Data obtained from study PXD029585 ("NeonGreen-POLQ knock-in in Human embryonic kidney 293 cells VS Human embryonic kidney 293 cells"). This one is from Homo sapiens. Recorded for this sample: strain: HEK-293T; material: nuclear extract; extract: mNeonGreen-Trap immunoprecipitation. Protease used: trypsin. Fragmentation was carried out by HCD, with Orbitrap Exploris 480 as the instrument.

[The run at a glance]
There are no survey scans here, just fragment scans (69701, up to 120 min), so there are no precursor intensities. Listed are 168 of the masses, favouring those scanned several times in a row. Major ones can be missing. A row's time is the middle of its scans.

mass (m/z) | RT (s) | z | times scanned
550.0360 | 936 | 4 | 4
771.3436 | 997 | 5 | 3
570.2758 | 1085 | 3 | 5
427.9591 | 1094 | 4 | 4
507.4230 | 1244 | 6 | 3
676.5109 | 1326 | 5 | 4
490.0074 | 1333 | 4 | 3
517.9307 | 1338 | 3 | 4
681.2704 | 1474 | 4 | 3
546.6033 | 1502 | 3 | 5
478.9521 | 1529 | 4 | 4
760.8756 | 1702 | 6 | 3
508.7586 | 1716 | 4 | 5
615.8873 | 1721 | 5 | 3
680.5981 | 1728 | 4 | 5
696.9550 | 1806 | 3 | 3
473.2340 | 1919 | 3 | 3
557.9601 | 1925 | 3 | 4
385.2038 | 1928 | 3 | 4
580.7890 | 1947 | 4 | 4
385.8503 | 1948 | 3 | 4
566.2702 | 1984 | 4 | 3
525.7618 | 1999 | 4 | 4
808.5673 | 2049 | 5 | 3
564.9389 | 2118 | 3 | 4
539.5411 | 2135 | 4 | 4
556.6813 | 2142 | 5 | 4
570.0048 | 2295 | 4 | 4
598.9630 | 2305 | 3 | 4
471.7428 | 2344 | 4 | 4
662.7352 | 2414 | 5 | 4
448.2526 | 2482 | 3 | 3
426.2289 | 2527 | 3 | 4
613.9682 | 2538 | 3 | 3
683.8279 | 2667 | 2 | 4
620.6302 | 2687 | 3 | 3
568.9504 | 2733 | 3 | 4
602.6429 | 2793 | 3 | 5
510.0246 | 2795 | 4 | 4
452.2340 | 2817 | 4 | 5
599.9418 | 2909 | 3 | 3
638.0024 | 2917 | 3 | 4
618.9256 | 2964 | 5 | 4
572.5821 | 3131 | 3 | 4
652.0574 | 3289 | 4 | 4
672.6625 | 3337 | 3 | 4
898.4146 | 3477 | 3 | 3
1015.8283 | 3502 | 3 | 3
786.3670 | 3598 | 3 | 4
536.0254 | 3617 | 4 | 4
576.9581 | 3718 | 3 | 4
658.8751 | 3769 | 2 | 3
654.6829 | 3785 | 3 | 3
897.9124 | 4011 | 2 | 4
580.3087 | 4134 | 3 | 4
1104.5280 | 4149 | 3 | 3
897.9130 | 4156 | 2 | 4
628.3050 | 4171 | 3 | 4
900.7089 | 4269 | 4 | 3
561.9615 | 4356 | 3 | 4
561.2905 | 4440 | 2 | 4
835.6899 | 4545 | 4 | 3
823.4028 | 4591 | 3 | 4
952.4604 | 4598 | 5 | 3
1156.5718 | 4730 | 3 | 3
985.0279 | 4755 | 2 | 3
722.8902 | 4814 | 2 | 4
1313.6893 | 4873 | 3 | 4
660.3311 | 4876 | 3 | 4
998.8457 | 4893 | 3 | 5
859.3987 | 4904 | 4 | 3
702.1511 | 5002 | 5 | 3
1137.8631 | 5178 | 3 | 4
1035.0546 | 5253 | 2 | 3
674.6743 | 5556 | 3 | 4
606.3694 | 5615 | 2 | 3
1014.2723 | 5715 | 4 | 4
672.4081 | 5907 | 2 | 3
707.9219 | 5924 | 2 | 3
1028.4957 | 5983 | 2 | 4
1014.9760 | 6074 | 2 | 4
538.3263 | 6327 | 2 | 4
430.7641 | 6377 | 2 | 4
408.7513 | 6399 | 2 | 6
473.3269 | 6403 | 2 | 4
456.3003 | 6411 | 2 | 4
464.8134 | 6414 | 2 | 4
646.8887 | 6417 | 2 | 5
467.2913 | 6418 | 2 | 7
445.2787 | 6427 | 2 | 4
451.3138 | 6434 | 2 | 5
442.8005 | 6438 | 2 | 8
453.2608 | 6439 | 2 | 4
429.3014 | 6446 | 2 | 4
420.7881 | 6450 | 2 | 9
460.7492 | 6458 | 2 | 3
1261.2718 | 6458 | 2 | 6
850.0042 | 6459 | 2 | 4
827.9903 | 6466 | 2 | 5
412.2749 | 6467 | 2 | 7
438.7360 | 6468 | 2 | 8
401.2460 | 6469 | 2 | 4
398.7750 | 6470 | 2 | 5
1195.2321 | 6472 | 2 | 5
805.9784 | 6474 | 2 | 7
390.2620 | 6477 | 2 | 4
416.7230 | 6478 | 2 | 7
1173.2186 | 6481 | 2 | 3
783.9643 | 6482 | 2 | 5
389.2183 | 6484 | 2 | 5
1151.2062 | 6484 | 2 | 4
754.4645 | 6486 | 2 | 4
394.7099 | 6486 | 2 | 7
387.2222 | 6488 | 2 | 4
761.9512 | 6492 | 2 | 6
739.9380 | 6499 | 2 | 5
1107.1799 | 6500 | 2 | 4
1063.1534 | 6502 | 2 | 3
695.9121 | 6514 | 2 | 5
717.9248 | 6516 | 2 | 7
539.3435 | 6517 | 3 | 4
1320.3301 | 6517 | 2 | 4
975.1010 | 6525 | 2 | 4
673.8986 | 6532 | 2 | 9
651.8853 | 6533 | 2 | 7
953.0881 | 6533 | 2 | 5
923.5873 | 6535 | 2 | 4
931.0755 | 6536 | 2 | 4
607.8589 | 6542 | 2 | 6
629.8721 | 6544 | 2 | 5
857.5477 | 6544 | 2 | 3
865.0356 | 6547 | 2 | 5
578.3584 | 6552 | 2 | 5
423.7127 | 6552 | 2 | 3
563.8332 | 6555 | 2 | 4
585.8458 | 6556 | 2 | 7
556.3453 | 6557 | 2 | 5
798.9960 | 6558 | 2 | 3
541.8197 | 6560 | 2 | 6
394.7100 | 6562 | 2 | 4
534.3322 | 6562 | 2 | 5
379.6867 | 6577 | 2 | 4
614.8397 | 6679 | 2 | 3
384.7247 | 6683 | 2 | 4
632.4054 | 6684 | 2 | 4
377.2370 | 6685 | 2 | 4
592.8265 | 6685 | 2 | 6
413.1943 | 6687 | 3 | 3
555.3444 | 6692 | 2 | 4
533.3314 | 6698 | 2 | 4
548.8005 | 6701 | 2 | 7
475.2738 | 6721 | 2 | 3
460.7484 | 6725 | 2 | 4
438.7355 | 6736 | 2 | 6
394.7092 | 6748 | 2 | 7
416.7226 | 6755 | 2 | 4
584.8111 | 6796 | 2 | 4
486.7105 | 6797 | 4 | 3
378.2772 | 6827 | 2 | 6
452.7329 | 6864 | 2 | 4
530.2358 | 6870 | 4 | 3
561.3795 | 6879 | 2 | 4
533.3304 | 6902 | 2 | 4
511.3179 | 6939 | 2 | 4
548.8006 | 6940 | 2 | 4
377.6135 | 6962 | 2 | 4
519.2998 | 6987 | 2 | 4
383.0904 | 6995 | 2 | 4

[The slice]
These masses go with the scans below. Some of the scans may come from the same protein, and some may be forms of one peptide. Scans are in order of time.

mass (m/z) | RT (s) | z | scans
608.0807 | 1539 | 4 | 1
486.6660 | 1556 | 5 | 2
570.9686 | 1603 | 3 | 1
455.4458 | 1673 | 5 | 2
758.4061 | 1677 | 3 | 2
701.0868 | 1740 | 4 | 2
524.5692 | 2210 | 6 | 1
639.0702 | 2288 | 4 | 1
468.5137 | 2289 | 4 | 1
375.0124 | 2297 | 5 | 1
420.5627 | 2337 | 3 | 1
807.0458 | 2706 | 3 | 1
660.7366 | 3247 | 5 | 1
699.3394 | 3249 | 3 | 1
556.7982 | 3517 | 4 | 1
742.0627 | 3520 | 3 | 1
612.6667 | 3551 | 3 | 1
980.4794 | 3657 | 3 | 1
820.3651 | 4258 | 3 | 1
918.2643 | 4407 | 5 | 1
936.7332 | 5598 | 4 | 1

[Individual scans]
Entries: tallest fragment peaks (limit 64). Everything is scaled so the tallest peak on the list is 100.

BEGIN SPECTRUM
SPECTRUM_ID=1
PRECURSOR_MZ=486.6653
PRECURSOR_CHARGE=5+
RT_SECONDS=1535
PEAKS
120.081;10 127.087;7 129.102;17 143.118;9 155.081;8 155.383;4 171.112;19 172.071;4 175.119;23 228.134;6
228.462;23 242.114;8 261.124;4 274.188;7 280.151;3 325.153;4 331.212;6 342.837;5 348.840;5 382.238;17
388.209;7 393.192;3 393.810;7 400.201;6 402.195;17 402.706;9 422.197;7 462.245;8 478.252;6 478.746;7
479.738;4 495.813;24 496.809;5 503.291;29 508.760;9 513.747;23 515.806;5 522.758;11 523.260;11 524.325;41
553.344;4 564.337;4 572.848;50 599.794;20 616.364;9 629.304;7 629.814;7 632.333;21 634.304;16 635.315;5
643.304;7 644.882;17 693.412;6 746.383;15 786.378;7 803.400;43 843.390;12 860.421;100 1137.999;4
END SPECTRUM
Peak annotations:
175.12	y1
553.34	y5
495.81	y9^2
524.33	y10^2
572.85	y11^2
382.24	y11^3
616.36	y12^2
644.88	y13^2
693.41	y14^2
803.40	b6
522.76	b9^2
348.84	b9^3
599.79	b11^2
400.20	b11^3
643.30	b12^2
515.81	y10-17^2
564.34	y11-17^2
786.38	b6-17
393.19	b6-18^2
513.75	b9-18^2
634.30	b12-18^2
127.09	internal-PG-28
155.08	internal-PG
242.11	internal-PGS
523.26	b9^2 M+1
Peptide: RHRDTHPGSPGSPGPALRPLPAR
Confidence: 0.90
Source protein: Zinc finger protein 444 (ZNF444, Q8N0Y2)

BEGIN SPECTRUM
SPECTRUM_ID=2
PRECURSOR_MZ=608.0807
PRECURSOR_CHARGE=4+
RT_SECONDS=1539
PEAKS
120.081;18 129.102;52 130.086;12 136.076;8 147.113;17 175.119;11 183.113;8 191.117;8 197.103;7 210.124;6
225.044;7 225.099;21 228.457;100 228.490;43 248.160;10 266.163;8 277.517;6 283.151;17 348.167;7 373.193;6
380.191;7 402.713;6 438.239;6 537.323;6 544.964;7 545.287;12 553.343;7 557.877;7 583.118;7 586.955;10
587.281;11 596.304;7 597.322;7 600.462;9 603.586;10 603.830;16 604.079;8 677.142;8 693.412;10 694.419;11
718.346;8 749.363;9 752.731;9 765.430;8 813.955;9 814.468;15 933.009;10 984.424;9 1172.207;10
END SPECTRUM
Peak annotations:
175.12	y1
553.34	y5
765.43	y16^2
813.96	y17^2
933.01	y19^2
283.15	b4^2
603.83	precursor-17^4
604.08	precursor-17^4 M+1
Peptide: RHRDTHPGSPGSPGPALRPLPAR
Confidence: 0.90
Source protein: Zinc finger protein 444 (ZNF444, Q8N0Y2)

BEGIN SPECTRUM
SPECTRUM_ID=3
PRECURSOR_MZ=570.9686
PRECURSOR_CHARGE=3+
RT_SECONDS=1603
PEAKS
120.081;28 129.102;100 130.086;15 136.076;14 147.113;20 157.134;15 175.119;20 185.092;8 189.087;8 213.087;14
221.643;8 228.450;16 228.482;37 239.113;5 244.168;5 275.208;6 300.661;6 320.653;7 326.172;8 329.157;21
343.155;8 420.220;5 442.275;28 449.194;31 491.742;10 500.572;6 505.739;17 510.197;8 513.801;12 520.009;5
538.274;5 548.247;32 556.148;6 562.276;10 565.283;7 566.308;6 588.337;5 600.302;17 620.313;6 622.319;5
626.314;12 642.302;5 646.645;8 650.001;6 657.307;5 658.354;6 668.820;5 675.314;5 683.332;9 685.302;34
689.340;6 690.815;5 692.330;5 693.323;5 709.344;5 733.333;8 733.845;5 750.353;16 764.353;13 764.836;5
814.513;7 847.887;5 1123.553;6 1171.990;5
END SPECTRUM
Peak annotations:
147.11	y1
275.21	y2
588.34	y5
814.51	y7
513.80	y9^2
548.25	b4
685.30	b5
343.16	b5^2
449.19	b7^2
505.74	b8^2
1123.55	b9
562.28	b9^2
626.31	b10^2
683.33	b11^2
129.10	y1-18
130.09	y1-17
442.28	y4-18
764.35	b6-18
657.31	a5
326.17	internal-PDL
120.08	imm F
Peptide: FREDHPDLIQNAKK
Confidence: 0.99
Source protein: Nucleolar transcription factor 1 (UBTF, P17480)

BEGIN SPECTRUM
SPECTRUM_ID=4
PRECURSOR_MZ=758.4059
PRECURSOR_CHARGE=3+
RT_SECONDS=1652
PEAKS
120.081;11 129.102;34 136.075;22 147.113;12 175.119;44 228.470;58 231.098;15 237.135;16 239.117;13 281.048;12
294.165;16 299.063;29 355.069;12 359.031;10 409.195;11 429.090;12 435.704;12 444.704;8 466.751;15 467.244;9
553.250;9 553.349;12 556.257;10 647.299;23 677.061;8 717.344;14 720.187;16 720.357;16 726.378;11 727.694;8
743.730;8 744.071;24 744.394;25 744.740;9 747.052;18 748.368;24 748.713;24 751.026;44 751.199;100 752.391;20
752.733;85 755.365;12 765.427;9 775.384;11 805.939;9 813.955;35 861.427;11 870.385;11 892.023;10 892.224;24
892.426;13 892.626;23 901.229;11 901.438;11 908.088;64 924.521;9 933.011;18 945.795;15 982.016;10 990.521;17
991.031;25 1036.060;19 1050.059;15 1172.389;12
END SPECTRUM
Against scan 1, the neutral mass is about 156.09 Da lighter. The peaks in common include scan 1's y1 and y5. Moved by the same mass, divided by the ion's charge: scan 1's b6 to 647.30 (b5 here), b9^2 to 444.70 (b8^2 here).
Peak annotations:
175.12	y1
553.35	y5
765.43	y16^2
813.96	y17^2
933.01	y19^2
990.52	y20^2
294.17	b2
409.20	b3
647.30	b5
444.70	b8^2
1050.06	b21^2
982.02	y20-17^2
870.39	b8-18
435.70	b8-18^2
556.26	b11-18^2
717.34	b15-18^2
752.39	precursor-18^3
752.73	precursor-17^3
991.03	y20^2 M+1
Peptide: HRDTHPGSPGSPGPALRPLPAR
Confidence: 0.90
Source protein: Zinc finger protein 444 (ZNF444, Q8N0Y2)

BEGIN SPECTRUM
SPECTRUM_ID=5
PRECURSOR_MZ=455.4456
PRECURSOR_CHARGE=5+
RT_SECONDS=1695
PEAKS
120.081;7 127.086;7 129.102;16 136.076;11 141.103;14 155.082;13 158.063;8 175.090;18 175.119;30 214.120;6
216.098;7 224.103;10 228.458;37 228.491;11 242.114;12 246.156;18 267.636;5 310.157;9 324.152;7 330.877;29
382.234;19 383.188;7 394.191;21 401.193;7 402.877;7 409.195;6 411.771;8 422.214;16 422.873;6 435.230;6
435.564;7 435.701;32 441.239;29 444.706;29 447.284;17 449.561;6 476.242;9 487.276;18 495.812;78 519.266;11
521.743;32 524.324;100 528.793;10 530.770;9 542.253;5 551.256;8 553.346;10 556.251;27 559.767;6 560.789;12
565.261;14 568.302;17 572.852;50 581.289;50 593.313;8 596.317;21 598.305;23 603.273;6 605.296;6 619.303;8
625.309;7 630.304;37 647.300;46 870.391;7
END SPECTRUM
The same neutral mass as scan 4, in a different charge state. Recurring here: scan 4's b3, b5, b8^2, y1 and y5.
Peak annotations:
175.12	y1
246.16	y2
553.35	y5
411.77	y7^2
447.28	y8^2
495.81	y9^2
330.88	y9^3
524.32	y10^2
572.85	y11^2
382.23	y11^3
409.20	b3
647.30	b5
324.15	b5^2
401.19	b7^2
444.71	b8^2
521.74	b10^2
565.26	b11^2
870.39	b8-18
435.70	b8-18^2
556.25	b11-18^2
619.30	a5
127.09	internal-PG-28
155.08	internal-PG
224.10	internal-PGS-18
242.11	internal-PGS
Peptide: HRDTHPGSPGSPGPALRPLPAR
Confidence: 0.99
Source protein: Zinc finger protein 444 (ZNF444, Q8N0Y2)

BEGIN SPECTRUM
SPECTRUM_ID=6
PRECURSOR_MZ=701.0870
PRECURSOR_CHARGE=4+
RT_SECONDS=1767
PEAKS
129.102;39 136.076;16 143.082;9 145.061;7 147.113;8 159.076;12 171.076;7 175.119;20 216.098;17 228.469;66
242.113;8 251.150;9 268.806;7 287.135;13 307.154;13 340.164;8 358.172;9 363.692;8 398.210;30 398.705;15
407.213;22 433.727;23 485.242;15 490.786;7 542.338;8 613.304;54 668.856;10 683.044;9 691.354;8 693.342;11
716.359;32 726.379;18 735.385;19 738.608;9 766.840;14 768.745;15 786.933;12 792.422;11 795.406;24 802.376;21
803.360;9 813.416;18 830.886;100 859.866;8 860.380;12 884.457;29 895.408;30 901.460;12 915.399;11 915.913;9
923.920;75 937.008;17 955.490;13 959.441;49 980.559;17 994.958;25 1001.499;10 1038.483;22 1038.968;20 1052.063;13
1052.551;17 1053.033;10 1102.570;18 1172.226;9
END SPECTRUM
Peak annotations:
147.11	y1
542.34	y5
901.46	y8
716.36	y13^2
802.38	y15^2
830.89	y16^2
895.41	y17^2
923.92	y18^2
959.44	y19^2
994.96	y20^2
1038.48	y21^2
485.24	b4
613.30	b5
307.15	b5^2
726.38	b6
363.69	b6^2
813.42	b7
407.21	b7^2
884.46	b8
955.49	b9
129.10	y1-18
915.40	y18-17^2
795.41	b7-18
398.21	b7-18^2
398.71	b7-17^2
433.73	b8-18^2
143.08	internal-AA
159.08	internal-SA
Peptide: RQAEQLSAAGEGGDAGRMDTEEARPAK
Confidence: 0.99
Source protein: RNA-binding protein PNO1 (PNO1, Q9NRX1)
Probable second peptide in the scan: SGAAAAAVTTETAQHAQGAKPQVQPQKR, charge 4, m/z 701.37; its peaks: b2 145.06, y1 175.12, b3 216.10, b4 287.14, b5 358.17, y8 980.56

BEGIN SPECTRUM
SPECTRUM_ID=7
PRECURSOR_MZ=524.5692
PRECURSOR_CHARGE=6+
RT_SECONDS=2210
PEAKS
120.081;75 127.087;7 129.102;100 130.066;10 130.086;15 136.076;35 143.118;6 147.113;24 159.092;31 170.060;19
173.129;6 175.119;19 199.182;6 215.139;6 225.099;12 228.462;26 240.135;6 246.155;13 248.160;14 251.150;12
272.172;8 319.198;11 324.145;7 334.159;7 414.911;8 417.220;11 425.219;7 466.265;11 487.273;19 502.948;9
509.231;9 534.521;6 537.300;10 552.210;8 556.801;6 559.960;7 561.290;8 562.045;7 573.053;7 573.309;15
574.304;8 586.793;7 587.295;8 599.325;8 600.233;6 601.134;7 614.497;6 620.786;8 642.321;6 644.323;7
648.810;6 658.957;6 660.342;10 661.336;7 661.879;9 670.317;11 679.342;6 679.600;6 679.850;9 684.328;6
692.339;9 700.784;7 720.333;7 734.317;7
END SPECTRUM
Peak annotations: nothing assigned
Peptide: no peptide assigned

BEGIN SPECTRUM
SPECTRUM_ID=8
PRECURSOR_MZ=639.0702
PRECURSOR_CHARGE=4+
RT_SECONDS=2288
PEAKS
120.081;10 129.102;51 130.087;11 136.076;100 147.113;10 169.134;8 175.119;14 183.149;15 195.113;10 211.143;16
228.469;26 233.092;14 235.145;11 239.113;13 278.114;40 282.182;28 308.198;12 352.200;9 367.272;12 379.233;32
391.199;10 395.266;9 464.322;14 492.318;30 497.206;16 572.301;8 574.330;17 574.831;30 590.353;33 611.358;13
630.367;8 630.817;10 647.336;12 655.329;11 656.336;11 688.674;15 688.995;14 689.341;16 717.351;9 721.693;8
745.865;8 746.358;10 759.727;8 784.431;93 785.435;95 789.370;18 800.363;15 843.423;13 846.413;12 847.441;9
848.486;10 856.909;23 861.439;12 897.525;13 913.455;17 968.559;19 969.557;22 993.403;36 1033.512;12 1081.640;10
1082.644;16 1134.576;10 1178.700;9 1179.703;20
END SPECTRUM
Peak annotations:
147.11	y1
647.34	y6
847.44	y8
1033.51	y10
1134.58	y11
717.35	y16^2
745.87	y17^2
789.37	y18^2
572.30	b5
861.44	b8
129.10	y1-18
130.09	y1-17
655.33	b6-18
656.34	b6-17
843.42	b8-18
Peptide: KESNLTSTLSGGGGGATADSLGGKEEK picked at isotope +2
Confidence: 0.90
Source protein: Homeobox protein Hox-C6 (HOXC6, P09630)

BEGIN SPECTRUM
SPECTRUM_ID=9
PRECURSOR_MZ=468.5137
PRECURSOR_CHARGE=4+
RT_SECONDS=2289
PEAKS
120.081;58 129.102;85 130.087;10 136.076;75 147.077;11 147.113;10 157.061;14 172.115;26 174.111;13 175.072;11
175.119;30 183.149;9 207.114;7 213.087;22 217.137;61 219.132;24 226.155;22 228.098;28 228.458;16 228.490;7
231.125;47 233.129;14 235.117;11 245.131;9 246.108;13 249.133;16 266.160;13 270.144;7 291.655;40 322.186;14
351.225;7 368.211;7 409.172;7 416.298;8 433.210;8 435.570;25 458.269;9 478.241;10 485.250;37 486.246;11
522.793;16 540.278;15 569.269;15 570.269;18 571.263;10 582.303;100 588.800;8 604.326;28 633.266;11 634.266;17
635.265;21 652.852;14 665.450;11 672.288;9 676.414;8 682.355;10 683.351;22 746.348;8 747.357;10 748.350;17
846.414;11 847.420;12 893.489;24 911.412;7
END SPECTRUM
Peak annotations:
175.12	y1
322.19	y2
485.25	y3
582.30	y4
291.66	y4^2
683.35	y5
893.49	y7
266.16	b2
478.24	b4
249.13	b2-17
120.08	imm F
136.08	imm Y
Peptide: KHPDFPKKPLTPYFR
Confidence: 0.99
Source protein: Nucleolar transcription factor 1 (UBTF, P17480)

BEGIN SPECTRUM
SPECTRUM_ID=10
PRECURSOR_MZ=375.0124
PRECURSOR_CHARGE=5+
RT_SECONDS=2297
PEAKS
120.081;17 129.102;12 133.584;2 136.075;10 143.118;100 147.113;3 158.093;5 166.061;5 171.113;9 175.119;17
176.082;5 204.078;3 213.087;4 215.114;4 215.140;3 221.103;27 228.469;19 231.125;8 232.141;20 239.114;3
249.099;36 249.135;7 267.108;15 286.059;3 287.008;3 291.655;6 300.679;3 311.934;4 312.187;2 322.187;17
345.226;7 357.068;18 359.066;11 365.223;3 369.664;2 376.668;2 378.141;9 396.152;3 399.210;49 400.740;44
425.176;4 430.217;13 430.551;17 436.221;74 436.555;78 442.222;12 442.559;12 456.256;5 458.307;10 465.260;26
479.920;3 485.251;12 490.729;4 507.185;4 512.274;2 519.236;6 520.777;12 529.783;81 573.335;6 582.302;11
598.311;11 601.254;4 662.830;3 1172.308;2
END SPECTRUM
Same neutral mass as scan 9, in a different charge state and at about the same time. The peaks in common include scan 9's y1, y2, y3, y4 and y4^2.
Peak annotations:
175.12	y1
322.19	y2
485.25	y3
582.30	y4
291.66	y4^2
133.58	b2^2
158.09	y1-17
249.14	b2-17
120.08	imm F
136.08	imm Y
Peptide: KHPDFPKKPLTPYFR
Confidence: 0.90
Source protein: Nucleolar transcription factor 1 (UBTF, P17480)

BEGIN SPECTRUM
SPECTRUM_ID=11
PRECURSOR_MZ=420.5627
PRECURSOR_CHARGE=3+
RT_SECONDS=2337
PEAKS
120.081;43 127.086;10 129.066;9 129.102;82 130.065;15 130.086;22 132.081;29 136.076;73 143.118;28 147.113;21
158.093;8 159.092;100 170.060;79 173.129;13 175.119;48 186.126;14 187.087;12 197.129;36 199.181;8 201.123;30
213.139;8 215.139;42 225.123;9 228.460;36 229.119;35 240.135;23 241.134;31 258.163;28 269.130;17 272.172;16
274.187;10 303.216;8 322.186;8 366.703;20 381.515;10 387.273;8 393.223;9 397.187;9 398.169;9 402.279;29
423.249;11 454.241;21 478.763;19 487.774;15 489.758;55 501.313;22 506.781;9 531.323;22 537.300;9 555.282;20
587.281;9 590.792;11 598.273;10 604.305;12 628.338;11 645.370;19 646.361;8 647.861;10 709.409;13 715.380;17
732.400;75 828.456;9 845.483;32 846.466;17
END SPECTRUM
Peak annotations:
147.11	y1
303.22	y2
402.28	y3
531.32	y4
645.37	y5
732.40	y6
366.70	y6^2
845.48	y7
423.25	y7^2
487.77	y8^2
537.30	y9^2
129.10	y1-18
130.09	y1-17
628.34	y5-17
715.38	y6-17
828.46	y7-17
478.76	y8-18^2
397.19	b3-18
258.16	a2
159.09	imm W
Peptide: WVEISNEVRK
Confidence: 0.99
Source protein: Nucleolar transcription factor 1 (UBTF, P17480)

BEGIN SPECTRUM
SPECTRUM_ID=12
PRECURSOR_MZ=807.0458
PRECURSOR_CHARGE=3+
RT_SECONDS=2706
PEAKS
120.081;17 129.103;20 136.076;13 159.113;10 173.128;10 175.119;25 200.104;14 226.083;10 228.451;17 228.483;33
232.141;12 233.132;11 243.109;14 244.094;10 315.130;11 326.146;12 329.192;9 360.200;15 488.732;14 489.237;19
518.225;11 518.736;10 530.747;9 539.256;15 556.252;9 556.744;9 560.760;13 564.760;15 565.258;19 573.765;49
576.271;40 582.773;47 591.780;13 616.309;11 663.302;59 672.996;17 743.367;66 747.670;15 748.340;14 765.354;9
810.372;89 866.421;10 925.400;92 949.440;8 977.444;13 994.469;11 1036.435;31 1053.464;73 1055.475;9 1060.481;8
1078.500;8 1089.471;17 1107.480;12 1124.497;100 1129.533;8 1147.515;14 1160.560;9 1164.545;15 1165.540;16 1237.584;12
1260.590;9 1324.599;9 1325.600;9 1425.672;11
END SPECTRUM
Peak annotations:
175.12	y1
232.14	y2
360.20	y3
489.24	y4
576.27	y5
663.30	y6
810.37	y7
925.40	y8
1053.46	y9
1124.50	y10
1237.58	y11
1324.60	y12
1425.67	y13
243.11	b2
765.35	b7
866.42	b8
994.47	b9
591.78	b11^2
1036.44	y9-17
518.23	y9-18^2
1107.48	y10-17
226.08	b2-17
326.15	b3-18
748.34	b7-17
977.44	b9-17
488.73	b9-18^2
1078.50	b10-17
539.26	b10-18^2
1164.55	b11-18
1165.54	b11-17
582.77	b11-18^2
200.10	internal-AQ
244.09	internal-QD
315.13	internal-AQD
120.08	imm F
1325.60	y12 M+1
Peptide: QNTLGHNTQTSIAQDFSSEQGR
Confidence: 0.99
Source protein: Homeobox protein Hox-C6 (HOXC6, P09630)

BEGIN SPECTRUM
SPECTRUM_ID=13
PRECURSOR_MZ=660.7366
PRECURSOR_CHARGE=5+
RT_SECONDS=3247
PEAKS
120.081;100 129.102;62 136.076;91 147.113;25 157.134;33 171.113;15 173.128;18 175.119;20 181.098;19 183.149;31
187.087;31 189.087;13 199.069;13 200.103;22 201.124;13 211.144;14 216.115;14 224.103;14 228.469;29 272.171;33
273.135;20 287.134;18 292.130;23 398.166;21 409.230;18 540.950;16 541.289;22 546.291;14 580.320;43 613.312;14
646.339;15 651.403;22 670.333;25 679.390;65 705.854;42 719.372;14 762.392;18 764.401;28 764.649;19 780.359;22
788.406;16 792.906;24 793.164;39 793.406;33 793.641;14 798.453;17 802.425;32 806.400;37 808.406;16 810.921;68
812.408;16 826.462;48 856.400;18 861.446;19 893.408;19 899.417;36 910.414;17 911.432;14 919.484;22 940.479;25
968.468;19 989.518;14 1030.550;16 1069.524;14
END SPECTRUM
Peak annotations:
175.12	y1
719.37	y6
806.40	y7
919.48	y8
120.08	imm F
Peptide: MDTEEARPAKRPVFPPLCGDGLLSGKEETR
Confidence: 0.60
Source protein: RNA-binding protein PNO1 (PNO1, Q9NRX1), if the peptide is right

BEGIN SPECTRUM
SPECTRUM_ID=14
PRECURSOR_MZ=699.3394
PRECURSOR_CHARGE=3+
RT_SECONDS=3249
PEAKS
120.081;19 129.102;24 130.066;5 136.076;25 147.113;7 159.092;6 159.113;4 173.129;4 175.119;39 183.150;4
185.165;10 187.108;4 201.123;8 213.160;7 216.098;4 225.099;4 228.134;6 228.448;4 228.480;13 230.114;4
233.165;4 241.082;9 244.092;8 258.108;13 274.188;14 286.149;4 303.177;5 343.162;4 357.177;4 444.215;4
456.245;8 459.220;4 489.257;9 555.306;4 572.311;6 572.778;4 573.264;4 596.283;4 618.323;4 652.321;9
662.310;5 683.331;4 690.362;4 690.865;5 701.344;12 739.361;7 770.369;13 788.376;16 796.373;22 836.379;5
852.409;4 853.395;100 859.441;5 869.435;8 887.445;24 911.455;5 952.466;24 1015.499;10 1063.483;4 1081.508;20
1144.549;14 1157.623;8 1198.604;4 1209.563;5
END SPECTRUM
Peak annotations:
175.12	y1
303.18	y2
489.26	y3
652.32	y4
739.36	y5
796.37	y6
853.40	y7
952.47	y8
1081.51	y9
1209.56	y10
459.22	b4
230.11	b4^2
572.31	b5
701.34	b6
788.38	b7
887.45	b8
1015.50	b9
1144.55	b10
572.78	b10^2
286.15	y2-17
836.38	y7-17
1063.48	y9-18
596.28	y10-18^2
683.33	b6-18
770.37	b7-18
869.44	b8-18
159.11	internal-SV-28
187.11	internal-SV
216.10	internal-SQ
228.13	internal-VQ
244.09	internal-QD
258.11	internal-QE
343.16	internal-EVGG
357.18	internal-QDL
456.25	internal-VQEV
136.08	imm Y
159.09	imm W
Peptide: KSQDLESVQEVGGSYWQR
Confidence: 0.99
Source protein: HEAT repeat-containing protein 1 (HEATR1, Q9H583)

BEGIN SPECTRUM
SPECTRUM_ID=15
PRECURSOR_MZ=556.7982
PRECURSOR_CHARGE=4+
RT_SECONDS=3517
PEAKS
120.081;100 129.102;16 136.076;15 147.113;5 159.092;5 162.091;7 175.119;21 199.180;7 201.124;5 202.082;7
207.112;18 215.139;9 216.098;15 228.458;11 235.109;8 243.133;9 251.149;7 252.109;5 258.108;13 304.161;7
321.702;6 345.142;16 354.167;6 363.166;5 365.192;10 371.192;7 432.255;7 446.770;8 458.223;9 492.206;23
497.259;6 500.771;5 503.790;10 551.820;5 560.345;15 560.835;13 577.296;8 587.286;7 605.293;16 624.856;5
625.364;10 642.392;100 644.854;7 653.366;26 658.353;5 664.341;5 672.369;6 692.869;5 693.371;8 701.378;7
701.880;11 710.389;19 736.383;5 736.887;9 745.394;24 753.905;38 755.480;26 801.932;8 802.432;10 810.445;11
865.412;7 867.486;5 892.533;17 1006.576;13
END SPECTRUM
Peak annotations:
175.12	y1
304.16	y2
432.26	y3
642.39	y5
321.70	y5^2
755.48	y6
892.53	y7
446.77	y7^2
1006.58	y8
503.79	y8^2
624.86	y10^2
653.37	y11^2
710.39	y12^2
753.91	y13^2
810.45	y14^2
235.11	b2
363.17	b3
492.21	b4
605.29	b5
625.36	y5-17
551.82	y9-17^2
644.85	y11-17^2
701.38	y12-18^2
701.88	y12-17^2
745.39	y13-17^2
801.93	y14-17^2
587.29	b5-18
207.11	a2
577.30	a5
201.12	internal-LS
202.08	internal-SN
215.14	internal-EL-28
216.10	internal-SQ
243.13	internal-EL
251.15	internal-HL
252.11	internal-NH
258.11	internal-QE
345.14	internal-SQE
365.19	internal-LNH
371.19	internal-QEL
458.22	internal-SQEL
120.08	imm F
802.43	y14-17^2 M+1
Peptide: FSQELLSNGELNHLPLKER
Confidence: 0.99
Source protein: Nucleolar transcription factor 1 (UBTF, P17480)

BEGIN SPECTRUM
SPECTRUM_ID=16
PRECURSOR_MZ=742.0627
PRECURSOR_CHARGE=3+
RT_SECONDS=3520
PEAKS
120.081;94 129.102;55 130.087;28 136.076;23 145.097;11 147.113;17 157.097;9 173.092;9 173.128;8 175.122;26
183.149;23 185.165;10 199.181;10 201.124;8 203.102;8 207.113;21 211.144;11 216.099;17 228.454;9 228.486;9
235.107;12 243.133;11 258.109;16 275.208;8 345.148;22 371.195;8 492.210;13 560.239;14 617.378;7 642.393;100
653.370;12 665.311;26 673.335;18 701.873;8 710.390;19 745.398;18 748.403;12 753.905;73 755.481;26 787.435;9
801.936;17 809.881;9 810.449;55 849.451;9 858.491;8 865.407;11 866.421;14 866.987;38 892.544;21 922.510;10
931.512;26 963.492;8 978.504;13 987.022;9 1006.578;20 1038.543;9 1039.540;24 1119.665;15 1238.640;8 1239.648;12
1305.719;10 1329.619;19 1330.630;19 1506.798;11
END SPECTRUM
Same neutral mass as scan 15, at another charge and at about the same time. Recurring here: that scan's y5, y6, y7, y8, y11^2, y12^2, y13^2 and y14^2.
Peak annotations:
175.12	y1
642.39	y5
755.48	y6
892.54	y7
1006.58	y8
1119.67	y9
1305.72	y11
653.37	y11^2
710.39	y12^2
1506.80	y13
753.91	y13^2
810.45	y14^2
866.99	y15^2
931.51	y16^2
235.11	b2
492.21	b4
701.87	y12-17^2
745.40	y13-17^2
801.94	y14-17^2
858.49	y15-17^2
922.51	y16-18^2
987.02	y17-17^2
207.11	a2
173.13	internal-LS-28
183.15	internal-LP-28
201.12	internal-LS
211.14	internal-LP
216.10	internal-SQ
243.13	internal-EL
258.11	internal-QE
371.20	internal-QEL
120.08	imm F
Peptide: FSQELLSNGELNHLPLKER
Confidence: 0.99
Source protein: Nucleolar transcription factor 1 (UBTF, P17480)

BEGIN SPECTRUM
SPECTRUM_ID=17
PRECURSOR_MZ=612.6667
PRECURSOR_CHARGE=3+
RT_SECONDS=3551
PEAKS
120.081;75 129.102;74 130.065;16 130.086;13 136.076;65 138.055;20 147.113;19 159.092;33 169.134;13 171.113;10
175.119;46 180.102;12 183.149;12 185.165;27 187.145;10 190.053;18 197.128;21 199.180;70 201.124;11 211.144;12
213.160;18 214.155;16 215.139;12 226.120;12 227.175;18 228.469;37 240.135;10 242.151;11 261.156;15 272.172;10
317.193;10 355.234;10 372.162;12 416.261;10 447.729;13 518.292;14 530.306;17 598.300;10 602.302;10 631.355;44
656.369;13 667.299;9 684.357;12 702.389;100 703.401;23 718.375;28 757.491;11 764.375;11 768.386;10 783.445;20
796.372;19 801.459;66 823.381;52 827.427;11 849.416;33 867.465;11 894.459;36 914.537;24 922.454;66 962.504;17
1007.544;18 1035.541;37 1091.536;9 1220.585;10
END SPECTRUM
Peak annotations:
175.12	y1
317.19	y3
416.26	y4
530.31	y5
631.36	y6
702.39	y7
801.46	y8
914.54	y9
823.38	b8
922.45	b9
1035.54	b10
783.45	y8-18
894.46	a9
1007.54	a10
242.15	internal-VAA
120.08	imm F
Peptide: GFRNGSFGVLVATNVAAR
Confidence: 0.99
Source protein: Nucleolar RNA helicase 2 (DDX21, Q9NR30)
Probable second peptide in the scan: LIQLM(+15.99)EEIMAEKENK, charge 3, m/z 612.31; its peaks: y1 147.11, b2 227.18, y2 261.16, b3 355.23, y4 518.29, y6 718.38, y7 849.42, y8 962.50, y9 1091.54, y10 1220.59

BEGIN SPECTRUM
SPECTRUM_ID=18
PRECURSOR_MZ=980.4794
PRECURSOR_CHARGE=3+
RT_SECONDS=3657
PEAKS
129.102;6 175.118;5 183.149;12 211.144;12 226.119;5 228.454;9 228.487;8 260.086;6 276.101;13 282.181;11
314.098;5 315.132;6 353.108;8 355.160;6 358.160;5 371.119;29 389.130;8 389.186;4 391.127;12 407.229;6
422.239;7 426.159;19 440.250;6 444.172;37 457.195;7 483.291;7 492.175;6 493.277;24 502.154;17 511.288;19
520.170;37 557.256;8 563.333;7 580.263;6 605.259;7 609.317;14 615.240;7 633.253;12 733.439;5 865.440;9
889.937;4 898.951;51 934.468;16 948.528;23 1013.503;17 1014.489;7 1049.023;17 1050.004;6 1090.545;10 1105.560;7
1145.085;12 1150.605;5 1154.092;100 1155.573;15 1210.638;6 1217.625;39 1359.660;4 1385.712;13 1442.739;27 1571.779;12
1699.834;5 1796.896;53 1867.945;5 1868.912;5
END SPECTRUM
Peak annotations:
407.23	y3
563.33	y4
733.44	y6
948.53	y8
1217.63	y11
609.32	y11^2
1385.71	y13
1442.74	y14
1571.78	y15
1699.83	y17
1796.90	y18
898.95	y18^2
1867.95	y19
934.47	y19^2
1013.50	y21^2
1049.02	y22^2
1105.56	y23^2
1154.09	y24^2
1210.64	y25^2
389.13	b4
520.17	b5
633.25	b6
129.10	y1-18
889.94	y18-18^2
1145.09	y24-18^2
314.10	b3-18
371.12	b4-18
502.15	b5-18
615.24	b6-18
492.18	a5
605.26	a6
183.15	internal-IP-28
211.14	internal-IP
226.12	internal-APG
260.09	internal-DSG
276.10	internal-SGM
282.18	internal-PLA
315.13	internal-GAEG
355.16	internal-PGAE
389.19	internal-SGMI
391.13	internal-DSGM
440.25	internal-PLAGT
511.29	internal-PLAGTA
Peptide: EDSGMIPLAGTAPGAEGPAPGDSQAVRPYK
Confidence: 0.99
Source protein: Zinc finger protein 444 (ZNF444, Q8N0Y2)

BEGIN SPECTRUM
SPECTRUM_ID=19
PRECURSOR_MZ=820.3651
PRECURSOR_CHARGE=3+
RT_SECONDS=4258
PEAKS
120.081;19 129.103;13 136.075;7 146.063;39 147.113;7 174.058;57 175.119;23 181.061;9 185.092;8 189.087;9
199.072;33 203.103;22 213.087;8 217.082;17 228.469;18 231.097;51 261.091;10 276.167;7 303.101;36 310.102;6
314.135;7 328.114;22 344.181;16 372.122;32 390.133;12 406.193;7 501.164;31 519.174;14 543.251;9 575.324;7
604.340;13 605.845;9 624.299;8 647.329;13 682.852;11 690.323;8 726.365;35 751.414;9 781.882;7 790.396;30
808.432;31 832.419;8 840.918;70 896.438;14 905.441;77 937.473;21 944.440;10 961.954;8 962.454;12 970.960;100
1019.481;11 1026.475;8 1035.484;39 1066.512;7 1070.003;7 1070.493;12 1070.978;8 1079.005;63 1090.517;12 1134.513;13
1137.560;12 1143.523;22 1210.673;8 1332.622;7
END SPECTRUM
Peak annotations:
175.12	y1
276.17	y2
604.34	y5
751.41	y6
808.43	y7
937.47	y8
1066.51	y9
1137.56	y10
647.33	y11^2
682.85	y12^2
726.37	y13^2
790.40	y14^2
840.92	y15^2
905.44	y16^2
970.96	y17^2
1035.48	y18^2
1079.01	y19^2
1143.52	y20^2
174.06	b1
303.10	b2
390.13	b3
519.17	b4
781.88	y14-17^2
896.44	y16-18^2
961.95	y17-18^2
962.45	y17-17^2
1026.48	y18-18^2
1070.00	y19-18^2
1070.49	y19-17^2
1134.51	y20-18^2
372.12	b3-18
501.16	b4-18
146.06	a1
189.09	internal-ES-28
199.07	internal-ES-18
217.08	internal-ES
261.09	internal-EM
120.08	imm F
Peptide: (+42.01)-MESEMETQSARAEEGFTQVTR
Confidence: 0.99
Source protein: RNA-binding protein PNO1 (PNO1, Q9NRX1)
Probable second peptide in the scan: TEILDPDTLENQATVEFHSGDK, charge 3, m/z 820.39; its peaks: y1 147.11, b2 231.10, b3 344.18, y4 406.19, y5 543.25, y6 690.32, y9 1019.48, y10 1090.52, y12 1332.62

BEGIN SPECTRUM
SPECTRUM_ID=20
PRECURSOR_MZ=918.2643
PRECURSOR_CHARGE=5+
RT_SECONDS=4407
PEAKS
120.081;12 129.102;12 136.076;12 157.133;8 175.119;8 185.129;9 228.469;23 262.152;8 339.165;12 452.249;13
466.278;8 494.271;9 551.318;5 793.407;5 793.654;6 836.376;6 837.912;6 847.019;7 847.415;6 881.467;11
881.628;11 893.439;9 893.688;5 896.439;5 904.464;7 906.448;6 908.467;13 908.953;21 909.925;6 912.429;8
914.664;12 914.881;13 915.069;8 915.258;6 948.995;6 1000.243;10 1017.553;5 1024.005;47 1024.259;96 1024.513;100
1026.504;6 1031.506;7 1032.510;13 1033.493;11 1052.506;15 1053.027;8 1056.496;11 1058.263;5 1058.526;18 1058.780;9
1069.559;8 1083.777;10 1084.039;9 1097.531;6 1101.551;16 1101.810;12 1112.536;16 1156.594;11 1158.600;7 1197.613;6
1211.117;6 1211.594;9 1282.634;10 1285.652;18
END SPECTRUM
Peak annotations:
175.12	y1
262.15	y2
904.46	y8
1017.55	y9
1033.49	y17^2
185.13	b2
494.27	b5
1158.60	b11
1026.50	b18^2
1084.04	b19^2
1024.51	y17-18^2
157.13	a2
466.28	a5
914.66	precursor-17^5
120.08	imm F
136.08	imm Y
Peptide: ALATHPGISFYEEPRERPDLQLQDRYEEIDLETGILESR picked at isotope +1
Confidence: 0.85
Source protein: General transcription factor 3C polypeptide 1 (GTF3C1, Q12789)

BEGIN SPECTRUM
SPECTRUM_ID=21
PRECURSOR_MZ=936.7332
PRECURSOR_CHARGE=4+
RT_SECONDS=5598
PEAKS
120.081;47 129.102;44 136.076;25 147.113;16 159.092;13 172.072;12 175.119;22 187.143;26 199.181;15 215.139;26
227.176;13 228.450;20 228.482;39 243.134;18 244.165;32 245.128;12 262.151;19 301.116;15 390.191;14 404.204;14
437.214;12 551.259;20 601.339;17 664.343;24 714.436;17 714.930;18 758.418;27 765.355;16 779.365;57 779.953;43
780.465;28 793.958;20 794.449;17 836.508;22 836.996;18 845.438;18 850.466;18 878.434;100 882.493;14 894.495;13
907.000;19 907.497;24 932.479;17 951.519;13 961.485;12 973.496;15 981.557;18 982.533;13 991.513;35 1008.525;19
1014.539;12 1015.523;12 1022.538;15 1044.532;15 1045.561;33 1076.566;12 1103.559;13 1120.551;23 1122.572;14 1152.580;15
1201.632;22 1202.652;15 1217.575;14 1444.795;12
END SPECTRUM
Peak annotations:
147.11	y1
244.17	y2
973.50	y9
1217.58	y11
1015.52	y18^2
882.49	b8
981.56	b9
129.10	y1-18
120.08	imm F
Peptide: VKPDSEILVIENGTAFPFQVEVLDESDNITAQPK picked at isotope +1
Confidence: 0.55
Source protein: Structural maintenance of chromosomes flexible hinge domain-containing protein 1 (SMCHD1, A6NHR9), if the peptide is right

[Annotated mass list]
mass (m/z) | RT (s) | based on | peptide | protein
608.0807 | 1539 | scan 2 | RHRDTHPGSPGSPGPALRPLPAR | ZNF444
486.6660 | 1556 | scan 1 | RHRDTHPGSPGSPGPALRPLPAR | ZNF444
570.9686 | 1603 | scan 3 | FREDHPDLIQNAKK | UBTF
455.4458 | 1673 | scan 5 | HRDTHPGSPGSPGPALRPLPAR | ZNF444
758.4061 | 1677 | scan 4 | HRDTHPGSPGSPGPALRPLPAR | ZNF444
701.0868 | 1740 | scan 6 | RQAEQLSAAGEGGDAGRMDTEEARPAK | PNO1
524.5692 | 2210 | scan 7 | unknown | -
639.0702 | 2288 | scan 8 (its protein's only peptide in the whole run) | KESNLTSTLSGGGGGATADSLGGKEEK picked at isotope +2 | HOXC6 (rests on one peptide)
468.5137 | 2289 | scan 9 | KHPDFPKKPLTPYFR | UBTF
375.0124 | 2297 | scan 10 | KHPDFPKKPLTPYFR | UBTF
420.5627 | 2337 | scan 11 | WVEISNEVRK | UBTF
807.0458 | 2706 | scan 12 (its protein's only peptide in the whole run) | QNTLGHNTQTSIAQDFSSEQGR | HOXC6 (rests on one peptide)
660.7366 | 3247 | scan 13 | MDTEEARPAKRPVFPPLCGDGLLSGKEETR (uncertain) | PNO1, if the peptide is right
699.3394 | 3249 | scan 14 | KSQDLESVQEVGGSYWQR | HEATR1
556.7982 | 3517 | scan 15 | FSQELLSNGELNHLPLKER | UBTF
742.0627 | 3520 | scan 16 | FSQELLSNGELNHLPLKER | UBTF
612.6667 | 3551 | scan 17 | GFRNGSFGVLVATNVAAR | DDX21
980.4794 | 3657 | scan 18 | EDSGMIPLAGTAPGAEGPAPGDSQAVRPYK | ZNF444
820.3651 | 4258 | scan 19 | (+42.01)-MESEMETQSARAEEGFTQVTR | PNO1
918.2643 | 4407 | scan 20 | ALATHPGISFYEEPRERPDLQLQDRYEEIDLETGILESR picked at isotope +1 | GTF3C1
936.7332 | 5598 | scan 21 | VKPDSEILVIENGTAFPFQVEVLDESDNITAQPK picked at isotope +1 (uncertain) | SMCHD1, if the peptide is right

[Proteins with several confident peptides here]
- Scans 1, 2, 4, 5 and 18: 3 peptides of Zinc finger protein 444 (ZNF444, Q8N0Y2). These scans cover residues 128-157 and 224-246 of its 327 residues.
- Scans 3, 9, 10, 11, 15 and 16: 4 peptides of Nucleolar transcription factor 1 (UBTF, P17480). These scans cover residues 72-81, 107-121, 179-192 and 578-596 of its 764 residues.
- Scans 6 and 19: 2 peptides of RNA-binding protein PNO1 (PNO1, Q9NRX1). These scans cover residues 1-21 and 30-56 of its 252 residues. Scan 13 may belong here too.
- Scans 8 and 12: 2 peptides of Homeobox protein Hox-C6 (HOXC6, P09630). These scans cover residues 89-110 and 198-224 of its 235 residues.